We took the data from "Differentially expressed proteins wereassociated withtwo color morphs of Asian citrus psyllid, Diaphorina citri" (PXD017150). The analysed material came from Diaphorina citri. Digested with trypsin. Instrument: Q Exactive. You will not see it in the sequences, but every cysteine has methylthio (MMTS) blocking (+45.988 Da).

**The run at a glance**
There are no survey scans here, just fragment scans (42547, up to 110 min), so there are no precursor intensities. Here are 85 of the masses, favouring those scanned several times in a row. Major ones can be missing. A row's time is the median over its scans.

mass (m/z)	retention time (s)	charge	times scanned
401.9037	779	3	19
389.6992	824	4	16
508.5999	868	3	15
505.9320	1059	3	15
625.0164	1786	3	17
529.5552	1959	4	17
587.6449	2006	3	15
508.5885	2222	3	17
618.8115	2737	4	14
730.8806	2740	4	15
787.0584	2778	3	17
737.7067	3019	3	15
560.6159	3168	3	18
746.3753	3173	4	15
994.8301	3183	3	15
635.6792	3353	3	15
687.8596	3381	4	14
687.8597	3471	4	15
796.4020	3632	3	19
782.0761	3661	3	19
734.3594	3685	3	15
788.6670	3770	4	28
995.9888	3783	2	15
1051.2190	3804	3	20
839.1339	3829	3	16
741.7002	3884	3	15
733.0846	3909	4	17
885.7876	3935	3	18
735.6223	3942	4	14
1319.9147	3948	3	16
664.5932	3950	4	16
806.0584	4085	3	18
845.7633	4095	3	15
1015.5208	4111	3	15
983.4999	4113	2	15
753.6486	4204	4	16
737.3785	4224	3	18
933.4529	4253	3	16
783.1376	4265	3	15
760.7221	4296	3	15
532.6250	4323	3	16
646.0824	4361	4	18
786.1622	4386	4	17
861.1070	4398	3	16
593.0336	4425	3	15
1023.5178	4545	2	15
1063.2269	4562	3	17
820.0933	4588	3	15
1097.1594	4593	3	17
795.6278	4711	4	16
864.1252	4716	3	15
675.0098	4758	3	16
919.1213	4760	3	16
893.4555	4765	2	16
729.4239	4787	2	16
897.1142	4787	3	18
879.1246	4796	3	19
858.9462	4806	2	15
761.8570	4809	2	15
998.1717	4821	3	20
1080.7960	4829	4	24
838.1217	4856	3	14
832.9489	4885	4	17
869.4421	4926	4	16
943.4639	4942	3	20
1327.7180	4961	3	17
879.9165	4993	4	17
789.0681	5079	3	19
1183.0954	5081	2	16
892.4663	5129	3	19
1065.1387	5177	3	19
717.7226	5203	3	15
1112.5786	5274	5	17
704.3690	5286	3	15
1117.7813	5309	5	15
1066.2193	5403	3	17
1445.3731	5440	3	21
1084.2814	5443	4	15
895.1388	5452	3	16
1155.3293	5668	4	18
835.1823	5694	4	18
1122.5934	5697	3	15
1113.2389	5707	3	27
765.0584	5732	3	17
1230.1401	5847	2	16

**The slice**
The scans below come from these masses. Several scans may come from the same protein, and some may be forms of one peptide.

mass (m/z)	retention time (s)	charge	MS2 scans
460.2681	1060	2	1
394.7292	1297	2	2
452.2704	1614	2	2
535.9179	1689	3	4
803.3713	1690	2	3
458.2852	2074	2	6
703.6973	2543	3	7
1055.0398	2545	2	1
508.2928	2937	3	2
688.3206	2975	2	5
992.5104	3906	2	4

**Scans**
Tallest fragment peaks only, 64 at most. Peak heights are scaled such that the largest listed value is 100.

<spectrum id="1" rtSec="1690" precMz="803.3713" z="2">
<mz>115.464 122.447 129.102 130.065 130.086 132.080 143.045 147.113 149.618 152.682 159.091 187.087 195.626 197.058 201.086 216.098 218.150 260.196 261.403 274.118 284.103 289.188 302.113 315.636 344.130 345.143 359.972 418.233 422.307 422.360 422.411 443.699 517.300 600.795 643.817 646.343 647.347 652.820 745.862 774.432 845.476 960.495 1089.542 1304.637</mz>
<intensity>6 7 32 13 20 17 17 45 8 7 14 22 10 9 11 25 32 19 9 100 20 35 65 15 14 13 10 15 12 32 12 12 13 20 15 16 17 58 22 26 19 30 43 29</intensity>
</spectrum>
ID: DWSQEDAKEVEAAK (secure, 99%)
Peak assignments:
  129.10 y1-H2O
  130.09 y1-NH3
  147.11 y1
  159.09 Imm-W
  201.09 internal-EA
  216.10 internal-SQ
  218.15 y2
  274.12 a2
  284.10 b2-H2O
  289.19 y3
  302.11 b2
  345.14 internal-SQE
  418.23 y4
  517.30 y5
  600.80 y11-NH3++
  643.82 y12-H2O++
  646.34 y6
  652.82 y12++
  745.86 y13++
  774.43 y7
  845.48 y8
  960.50 y9
  1089.54 y10
  1304.64 y12

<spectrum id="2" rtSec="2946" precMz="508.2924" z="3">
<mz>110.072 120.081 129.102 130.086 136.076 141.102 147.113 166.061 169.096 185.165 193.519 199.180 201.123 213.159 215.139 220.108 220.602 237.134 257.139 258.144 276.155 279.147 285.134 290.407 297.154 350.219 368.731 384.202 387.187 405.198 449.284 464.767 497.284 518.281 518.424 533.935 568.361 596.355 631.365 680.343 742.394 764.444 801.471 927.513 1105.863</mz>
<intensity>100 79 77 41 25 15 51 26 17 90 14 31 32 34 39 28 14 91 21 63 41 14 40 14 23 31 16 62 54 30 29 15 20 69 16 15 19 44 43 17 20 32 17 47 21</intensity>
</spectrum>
ID: unknown

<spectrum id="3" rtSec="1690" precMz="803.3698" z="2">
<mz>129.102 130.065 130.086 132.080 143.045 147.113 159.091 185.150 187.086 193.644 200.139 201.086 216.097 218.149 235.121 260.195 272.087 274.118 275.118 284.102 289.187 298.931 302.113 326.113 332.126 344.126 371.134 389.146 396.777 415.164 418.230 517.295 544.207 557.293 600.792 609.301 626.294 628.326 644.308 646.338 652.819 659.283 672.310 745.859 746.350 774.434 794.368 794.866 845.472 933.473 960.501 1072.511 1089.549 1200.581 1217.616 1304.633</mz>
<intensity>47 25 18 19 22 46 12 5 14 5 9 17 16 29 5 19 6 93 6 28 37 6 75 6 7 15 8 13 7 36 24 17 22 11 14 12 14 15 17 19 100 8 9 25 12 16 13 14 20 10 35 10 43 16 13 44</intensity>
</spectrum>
Same precursor as scan 1 and at about the same time. Recurring here: scan 1's y6, y7, y8, y9, y10, y12, y12++ and y13++.
ID: DWSQEDAKEVEAAK (probable, 90%)
Peak assignments:
  129.10 y1-H2O
  130.09 y1-NH3
  147.11 y1
  159.09 Imm-W
  200.14 y2-H2O
  201.09 internal-EA
  216.10 internal-SQ
  218.15 y2
  274.12 a2
  284.10 b2-H2O
  289.19 y3
  302.11 b2
  371.13 b3-H2O
  389.15 b3
  418.23 y4
  517.30 y5
  600.79 y11-NH3++
  609.30 y11++
  628.33 y6-H2O
  644.31 y12-NH3++
  646.34 y6
  652.82 y12++
  659.28 b11++
  745.86 y13++
  774.43 y7
  794.37 precursor-H2O++
  794.87 precursor-NH3++
  845.47 y8
  960.50 y9
  1072.51 y10-NH3
  1089.55 y10
  1200.58 y11-NH3
  1304.63 y12

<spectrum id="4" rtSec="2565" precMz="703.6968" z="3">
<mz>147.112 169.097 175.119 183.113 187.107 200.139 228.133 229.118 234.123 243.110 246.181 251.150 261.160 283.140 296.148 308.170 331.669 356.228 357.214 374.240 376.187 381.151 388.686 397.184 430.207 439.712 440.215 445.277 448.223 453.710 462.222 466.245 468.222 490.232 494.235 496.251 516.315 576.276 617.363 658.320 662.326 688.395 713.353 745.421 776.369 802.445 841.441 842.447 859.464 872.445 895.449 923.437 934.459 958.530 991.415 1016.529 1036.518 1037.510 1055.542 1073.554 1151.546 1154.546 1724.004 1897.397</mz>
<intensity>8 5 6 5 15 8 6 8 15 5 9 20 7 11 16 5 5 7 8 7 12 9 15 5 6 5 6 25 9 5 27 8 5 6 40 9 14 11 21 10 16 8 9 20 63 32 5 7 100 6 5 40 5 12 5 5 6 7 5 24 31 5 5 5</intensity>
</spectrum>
ID: LHGGEPANFLDVGGGATAAQVK (secure, 99%)
Peak assignments:
  147.11 y1
  169.10 internal-PA
  200.14 internal-QV-CO
  228.13 internal-QV
  229.12 internal-LD
  243.11 internal-GGGA
  246.18 y2
  251.15 b2
  261.16 internal-FL
  283.14 internal-PAN
  296.15 b6++
  308.17 b3
  331.67 b7++
  356.23 y3-H2O
  357.21 y3-NH3
  374.24 y3
  376.19 internal-FLD
  381.15 internal-HGGE
  388.69 b8++
  430.21 internal-PANF
  445.28 y4
  453.71 b9-NH3++
  462.22 b9++
  490.23 internal-NFLD
  494.24 b5
  516.32 y5
  576.28 b11++
  617.36 y6
  658.32 internal-PANFLD
  662.33 b7
  688.40 y7
  745.42 y8
  776.37 b8
  802.45 y9
  859.46 y10
  923.44 b9
  958.53 y11
  1036.52 b10
  1055.54 y12-H2O
  1073.55 y12
  1151.55 b11

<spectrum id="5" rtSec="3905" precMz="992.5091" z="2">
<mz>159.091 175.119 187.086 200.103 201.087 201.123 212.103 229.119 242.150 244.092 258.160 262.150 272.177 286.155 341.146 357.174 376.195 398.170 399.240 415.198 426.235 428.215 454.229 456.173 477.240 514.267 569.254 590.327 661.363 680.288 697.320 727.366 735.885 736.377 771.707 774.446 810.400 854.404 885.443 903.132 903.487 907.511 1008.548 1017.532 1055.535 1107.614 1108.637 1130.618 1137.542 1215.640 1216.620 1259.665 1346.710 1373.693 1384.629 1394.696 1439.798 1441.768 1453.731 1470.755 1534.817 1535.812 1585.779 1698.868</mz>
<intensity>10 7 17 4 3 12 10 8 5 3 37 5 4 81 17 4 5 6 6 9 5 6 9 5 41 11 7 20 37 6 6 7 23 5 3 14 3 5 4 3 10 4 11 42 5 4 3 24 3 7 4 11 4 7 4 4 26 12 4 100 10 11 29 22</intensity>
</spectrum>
ID: VWLDPNEINEIAITNSR (secure, 99%)
Peak assignments:
  159.09 Imm-W
  175.12 y1
  201.12 internal-LD-CO
  212.10 internal-PN
  229.12 internal-LD
  244.09 internal-NE
  258.16 a2
  262.15 y2
  286.16 b2
  341.15 internal-PNE
  376.20 y3
  399.24 b3
  415.20 internal-WLD
  428.22 internal-NEIA
  454.23 internal-PNEI
  456.17 internal-DPNE
  477.24 y4
  514.27 b4
  590.33 y5
  661.36 y6
  727.37 y13-NH3++
  735.89 y13++
  774.45 y7
  854.40 b7
  903.49 y8
  1017.53 y9
  1130.62 y10
  1259.67 y11
  1373.69 y12
  1394.70 b12
  1453.73 y13-NH3
  1470.76 y13
  1585.78 y14
  1698.87 y15

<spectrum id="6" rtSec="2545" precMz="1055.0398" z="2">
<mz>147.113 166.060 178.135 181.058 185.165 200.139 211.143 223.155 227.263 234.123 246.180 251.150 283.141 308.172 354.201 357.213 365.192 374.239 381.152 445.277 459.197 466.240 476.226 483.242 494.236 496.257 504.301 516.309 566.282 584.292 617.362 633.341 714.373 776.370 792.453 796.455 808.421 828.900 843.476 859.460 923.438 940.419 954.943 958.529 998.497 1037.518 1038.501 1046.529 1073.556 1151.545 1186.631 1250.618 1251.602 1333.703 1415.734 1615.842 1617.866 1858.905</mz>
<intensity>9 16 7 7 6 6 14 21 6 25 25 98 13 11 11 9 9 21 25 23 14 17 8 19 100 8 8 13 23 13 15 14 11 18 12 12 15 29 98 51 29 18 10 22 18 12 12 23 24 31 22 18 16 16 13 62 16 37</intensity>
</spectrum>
The same neutral mass as scan 4, at another charge and at about the same time. Shared peaks include scan 4's y2, y3, y4, y5, y6, y10, y11 and y12.
ID: LHGGEPANFLDVGGGATAAQVK (secure, 99%)
Peak assignments:
  147.11 y1
  223.16 a2
  246.18 y2
  251.15 b2
  283.14 internal-PAN
  308.17 b3
  357.21 y3-NH3
  365.19 b4
  374.24 y3
  381.15 internal-HGGE
  445.28 y4
  466.24 a5
  476.23 b5-H2O
  494.24 b5
  516.31 y5
  617.36 y6
  776.37 b8
  808.42 y17++
  859.46 y10
  923.44 b9
  958.53 y11
  998.50 y21++
  1046.53 precursor-NH3++
  1073.56 y12
  1151.55 b11
  1186.63 y13
  1250.62 b12
  1333.70 y14
  1615.84 y17
  1858.91 y20

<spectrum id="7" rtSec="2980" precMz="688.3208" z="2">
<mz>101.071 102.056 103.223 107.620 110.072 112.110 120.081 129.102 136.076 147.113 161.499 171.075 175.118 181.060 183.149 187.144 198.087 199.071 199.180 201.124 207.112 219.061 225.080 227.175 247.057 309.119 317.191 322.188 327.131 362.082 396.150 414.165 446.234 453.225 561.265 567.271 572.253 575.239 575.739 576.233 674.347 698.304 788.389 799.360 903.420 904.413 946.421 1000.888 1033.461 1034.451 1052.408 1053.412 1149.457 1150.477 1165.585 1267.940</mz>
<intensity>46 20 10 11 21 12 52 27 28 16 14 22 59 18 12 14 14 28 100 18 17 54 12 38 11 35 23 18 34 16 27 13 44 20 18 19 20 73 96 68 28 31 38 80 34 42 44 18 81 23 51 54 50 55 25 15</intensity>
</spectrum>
ID: ILPCDNLDEAAR (secure, 99%)
Peak assignments:
  102.06 Imm-E
  175.12 y1
  199.18 a2
  227.18 b2
  317.19 y3
  362.08 internal-PCD
  446.23 y4
  561.27 y5
  575.24 y10++
  575.74 y10++ iso1
  674.35 y6
  788.39 y7
  903.42 y8
  1052.41 y9
  1053.41 y9 iso1
  1149.46 y10

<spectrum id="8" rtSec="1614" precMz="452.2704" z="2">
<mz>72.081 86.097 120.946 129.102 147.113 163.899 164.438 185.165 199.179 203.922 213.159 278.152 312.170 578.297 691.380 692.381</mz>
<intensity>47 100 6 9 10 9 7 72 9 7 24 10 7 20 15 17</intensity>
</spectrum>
ID: VLIASAAMK (secure, 99%)
Peak assignments:
  72.08 Imm-V
  86.10 Imm-L/I
  129.10 y1-H2O
  147.11 y1
  185.17 a2
  213.16 b2
  278.15 y2
  578.30 y6
  691.38 y7

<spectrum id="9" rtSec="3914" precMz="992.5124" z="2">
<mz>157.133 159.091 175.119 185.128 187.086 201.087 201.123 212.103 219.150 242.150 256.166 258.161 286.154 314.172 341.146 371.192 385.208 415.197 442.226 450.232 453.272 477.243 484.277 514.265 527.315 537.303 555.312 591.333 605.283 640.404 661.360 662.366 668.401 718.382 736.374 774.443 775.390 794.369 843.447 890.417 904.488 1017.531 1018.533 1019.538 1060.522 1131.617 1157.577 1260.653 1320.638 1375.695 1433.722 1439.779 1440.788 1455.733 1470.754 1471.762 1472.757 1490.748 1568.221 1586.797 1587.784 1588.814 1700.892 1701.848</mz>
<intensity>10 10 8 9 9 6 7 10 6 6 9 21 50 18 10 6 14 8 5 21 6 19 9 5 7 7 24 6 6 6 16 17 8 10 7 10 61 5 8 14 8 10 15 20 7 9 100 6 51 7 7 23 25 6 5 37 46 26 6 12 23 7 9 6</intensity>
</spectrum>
Same precursor as scan 5 and at about the same time. The peaks in common include scan 5's b2, b4, y1, y4, y6, y7, y9 and y13.
ID: VWLDPNEINEIAITNSR (probable, 90%)
Peak assignments:
  159.09 Imm-W
  175.12 y1
  258.16 a2
  286.15 b2
  477.24 y4
  514.27 b4
  661.36 y6
  774.44 y7
  1017.53 y9
  1470.75 y13
  1490.75 b13-NH3

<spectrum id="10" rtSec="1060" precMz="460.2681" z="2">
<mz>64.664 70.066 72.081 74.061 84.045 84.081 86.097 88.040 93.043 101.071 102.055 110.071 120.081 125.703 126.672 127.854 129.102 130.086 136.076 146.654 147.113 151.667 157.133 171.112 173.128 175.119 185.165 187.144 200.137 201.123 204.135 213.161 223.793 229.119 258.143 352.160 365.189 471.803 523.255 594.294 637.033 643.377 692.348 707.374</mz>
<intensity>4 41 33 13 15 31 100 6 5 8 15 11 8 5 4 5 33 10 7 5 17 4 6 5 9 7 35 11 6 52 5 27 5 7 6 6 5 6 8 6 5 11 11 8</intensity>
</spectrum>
Compared with scan 8, this peptide measures about 16.00 Da heavier. Shared peaks include scan 8's b2 and y1. Shifted by that mass: that scan's y6 to 594.29, y7 to 707.37.
ID: VLIASAAM(+15.99)K (secure, 99%)
Peak assignments:
  72.08 Imm-V
  84.08 Imm-K-NH3
  86.10 Imm-L/I
  129.10 y1-H2O
  130.09 y1-NH3
  147.11 y1
  185.17 a2
  213.16 b2
  365.19 y3
  523.26 y5
  594.29 y6
  643.38 y7-CH4SO
  707.37 y7

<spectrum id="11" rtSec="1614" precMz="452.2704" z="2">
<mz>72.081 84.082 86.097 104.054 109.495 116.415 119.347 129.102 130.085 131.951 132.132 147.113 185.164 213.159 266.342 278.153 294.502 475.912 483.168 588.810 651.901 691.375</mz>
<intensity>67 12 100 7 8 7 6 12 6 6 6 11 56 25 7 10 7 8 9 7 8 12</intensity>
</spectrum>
The same precursor as scan 8 and at about the same time. Shared peaks include that scan's b2, y1, y2 and y7.
ID: VLIASAAMK (probable, 90%)
Peak assignments:
  72.08 Imm-V
  84.08 Imm-K-NH3
  86.10 Imm-L/I
  104.05 Imm-M
  129.10 y1-H2O
  130.09 y1-NH3
  147.11 y1
  185.16 a2
  213.16 b2
  278.15 y2
  691.38 y7

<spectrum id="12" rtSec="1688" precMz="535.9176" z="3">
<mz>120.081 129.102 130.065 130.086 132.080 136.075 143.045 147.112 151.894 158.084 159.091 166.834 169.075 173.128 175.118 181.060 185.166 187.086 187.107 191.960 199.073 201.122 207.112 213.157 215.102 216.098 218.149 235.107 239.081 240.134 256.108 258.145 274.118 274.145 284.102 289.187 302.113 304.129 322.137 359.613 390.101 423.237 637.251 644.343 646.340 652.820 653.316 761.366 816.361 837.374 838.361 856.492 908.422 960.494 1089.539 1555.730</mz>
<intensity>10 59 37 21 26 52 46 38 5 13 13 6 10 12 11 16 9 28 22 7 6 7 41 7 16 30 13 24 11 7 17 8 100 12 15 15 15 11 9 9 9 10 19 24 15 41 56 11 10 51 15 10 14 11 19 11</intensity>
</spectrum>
The same neutral mass as scan 1, in a different charge state and at about the same time. Recurring here: that scan's b2, y1, y2, y3, y6, y9, y10 and y12++.
ID: DWSQEDAKEVEAAK (secure, 99%)
Peak assignments:
  129.10 y1-H2O
  130.09 y1-NH3
  147.11 y1
  159.09 Imm-W
  201.12 y2-NH3
  218.15 y2
  274.12 a2
  284.10 b2-H2O
  289.19 y3
  302.11 b2
  423.24 y8++
  646.34 y6
  652.82 y12++
  653.32 y12++ iso1
  960.49 y9
  1089.54 y10

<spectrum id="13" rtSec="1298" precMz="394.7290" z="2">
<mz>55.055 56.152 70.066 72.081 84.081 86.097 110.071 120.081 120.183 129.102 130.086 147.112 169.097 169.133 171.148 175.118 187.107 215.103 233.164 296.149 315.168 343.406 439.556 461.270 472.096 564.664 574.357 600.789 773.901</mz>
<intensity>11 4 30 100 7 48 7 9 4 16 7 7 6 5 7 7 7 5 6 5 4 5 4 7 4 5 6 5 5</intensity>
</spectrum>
ID: no reliable match

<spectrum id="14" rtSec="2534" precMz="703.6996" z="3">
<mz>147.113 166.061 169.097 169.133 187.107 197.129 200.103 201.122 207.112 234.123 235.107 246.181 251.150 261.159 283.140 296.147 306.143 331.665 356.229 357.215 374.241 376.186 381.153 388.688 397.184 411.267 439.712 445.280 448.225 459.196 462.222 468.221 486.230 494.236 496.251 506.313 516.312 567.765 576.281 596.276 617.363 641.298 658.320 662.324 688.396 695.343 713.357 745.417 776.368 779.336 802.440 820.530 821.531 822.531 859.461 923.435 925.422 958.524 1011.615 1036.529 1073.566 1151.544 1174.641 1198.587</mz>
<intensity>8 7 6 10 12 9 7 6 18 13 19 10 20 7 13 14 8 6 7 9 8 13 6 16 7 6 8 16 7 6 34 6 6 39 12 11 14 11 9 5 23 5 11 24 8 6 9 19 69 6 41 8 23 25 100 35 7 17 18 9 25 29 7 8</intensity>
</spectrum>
The same precursor as scan 4. Shared peaks include scan 4's y5, y6, y7, y8, y9, y10, y11 and y12.
ID: LHGGEPANFLDVGGGATAAQVK (secure, 99%)
Peak assignments:
  147.11 y1
  169.10 internal-PA
  200.10 internal-AQ
  246.18 y2
  251.15 b2
  261.16 internal-FL
  283.14 internal-PAN
  296.15 b6++
  331.67 b7++
  356.23 y3-H2O
  357.22 y3-NH3
  374.24 y3
  376.19 internal-FLD
  381.15 internal-HGGE
  388.69 b8++
  445.28 y4
  462.22 b9++
  494.24 b5
  516.31 y5
  567.77 b11-NH3++
  576.28 b11++
  617.36 y6
  658.32 internal-PANFLD
  662.32 b7
  688.40 y7
  745.42 y8
  776.37 b8
  802.44 y9
  859.46 y10
  923.44 b9
  958.52 y11
  1036.53 b10
  1073.57 y12
  1151.54 b11

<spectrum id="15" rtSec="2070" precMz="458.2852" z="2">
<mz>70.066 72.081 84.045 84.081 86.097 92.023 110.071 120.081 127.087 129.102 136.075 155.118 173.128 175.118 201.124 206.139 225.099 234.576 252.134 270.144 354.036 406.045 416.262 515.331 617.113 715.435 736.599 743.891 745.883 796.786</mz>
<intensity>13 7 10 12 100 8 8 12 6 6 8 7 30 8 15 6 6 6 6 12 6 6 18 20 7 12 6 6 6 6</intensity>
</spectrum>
ID: LSSIVGLAR (secure, 99%)
Peak assignments:
  72.08 Imm-V
  86.10 Imm-L/I
  173.13 a2
  175.12 y1
  201.12 b2
  270.14 b3-H2O
  416.26 y4
  515.33 y5

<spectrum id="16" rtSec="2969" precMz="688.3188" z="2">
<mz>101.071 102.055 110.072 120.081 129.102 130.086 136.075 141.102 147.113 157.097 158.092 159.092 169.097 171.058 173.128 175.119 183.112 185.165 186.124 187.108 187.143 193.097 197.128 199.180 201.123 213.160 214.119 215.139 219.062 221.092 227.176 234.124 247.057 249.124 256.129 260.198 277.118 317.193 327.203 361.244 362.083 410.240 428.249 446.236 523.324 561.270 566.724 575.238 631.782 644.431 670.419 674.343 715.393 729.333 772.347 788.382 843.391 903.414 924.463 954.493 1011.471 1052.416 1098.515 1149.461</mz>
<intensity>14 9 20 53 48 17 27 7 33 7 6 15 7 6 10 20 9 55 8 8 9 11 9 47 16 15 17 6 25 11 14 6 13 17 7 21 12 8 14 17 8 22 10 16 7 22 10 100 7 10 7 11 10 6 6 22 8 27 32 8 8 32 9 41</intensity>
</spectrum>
Same precursor as scan 7 and at about the same time. The peaks in common include scan 7's y4, y5, y6, y7, y8, y9, y10 and y10++.
ID: ILPCDNLDEAAR (secure, 99%)
Peak assignments:
  102.06 Imm-E
  158.09 y1-NH3
  175.12 y1
  199.18 a2
  227.18 b2
  317.19 y3
  362.08 internal-PCD
  446.24 y4
  561.27 y5
  566.72 y10-NH3++
  575.24 y10++
  631.78 y11++
  674.34 y6
  788.38 y7
  903.41 y8
  1052.42 y9
  1149.46 y10

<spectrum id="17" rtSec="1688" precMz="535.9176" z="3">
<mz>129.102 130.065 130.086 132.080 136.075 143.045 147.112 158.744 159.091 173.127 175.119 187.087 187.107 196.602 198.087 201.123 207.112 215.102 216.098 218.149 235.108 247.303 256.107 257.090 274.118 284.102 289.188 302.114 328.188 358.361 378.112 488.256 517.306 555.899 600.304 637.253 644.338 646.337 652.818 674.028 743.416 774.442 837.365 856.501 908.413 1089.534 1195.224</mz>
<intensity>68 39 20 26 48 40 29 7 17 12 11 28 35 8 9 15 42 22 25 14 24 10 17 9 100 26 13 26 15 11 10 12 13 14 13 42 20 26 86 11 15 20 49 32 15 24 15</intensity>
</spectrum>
The same precursor as scan 12 and at about the same time. Shared peaks include that scan's b2, y1, y2, y3, y6, y10 and y12++.
ID: DWSQEDAKEVEAAK (secure, 99%)
Peak assignments:
  129.10 y1-H2O
  130.09 y1-NH3
  147.11 y1
  159.09 Imm-W
  201.12 y2-NH3
  218.15 y2
  274.12 a2
  284.10 b2-H2O
  289.19 y3
  302.11 b2
  517.31 y5
  600.30 y11-H2O++
  646.34 y6
  652.82 y12++
  774.44 y7
  1089.53 y10

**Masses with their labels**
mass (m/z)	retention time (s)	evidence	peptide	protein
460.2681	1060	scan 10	VLIASAAM(+15.99)K	Succinate--CoA ligase [ADP-forming] subunit beta, mitochondrial (A0A1S3CXT8)
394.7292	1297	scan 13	unknown	-
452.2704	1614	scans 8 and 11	VLIASAAMK	Succinate--CoA ligase [ADP-forming] subunit beta, mitochondrial (A0A1S3CXT8)
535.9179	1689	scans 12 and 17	DWSQEDAKEVEAAK	Succinate--CoA ligase [ADP-forming] subunit beta, mitochondrial (A0A1S3CXT8)
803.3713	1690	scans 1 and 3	DWSQEDAKEVEAAK	Succinate--CoA ligase [ADP-forming] subunit beta, mitochondrial (A0A1S3CXT8)
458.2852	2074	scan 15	LSSIVGLAR	Succinate--CoA ligase [ADP-forming] subunit beta, mitochondrial (A0A1S3CXT8)
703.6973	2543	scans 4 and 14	LHGGEPANFLDVGGGATAAQVK	Succinate--CoA ligase [ADP-forming] subunit beta, mitochondrial (A0A1S3CXT8)
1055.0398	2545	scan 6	LHGGEPANFLDVGGGATAAQVK	Succinate--CoA ligase [ADP-forming] subunit beta, mitochondrial (A0A1S3CXT8)
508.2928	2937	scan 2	unknown	-
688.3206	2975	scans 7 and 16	ILPCDNLDEAAR	Succinate--CoA ligase [ADP-forming] subunit beta, mitochondrial (A0A1S3CXT8)
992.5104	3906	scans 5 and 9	VWLDPNEINEIAITNSR	Ribosomal protein L19 (Q0PXY9)

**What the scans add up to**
- Scans 1, 3, 4, 6, 7, 8, 10, 11, 12, 14, 15, 16 and 17: 5 peptides of Succinate--CoA ligase [ADP-forming] subunit beta, mitochondrial (LOC103507361, A0A1S3CXT8). These scans cover residues 274-287, 318-339, 399-419 and 424-432 of its 444 residues.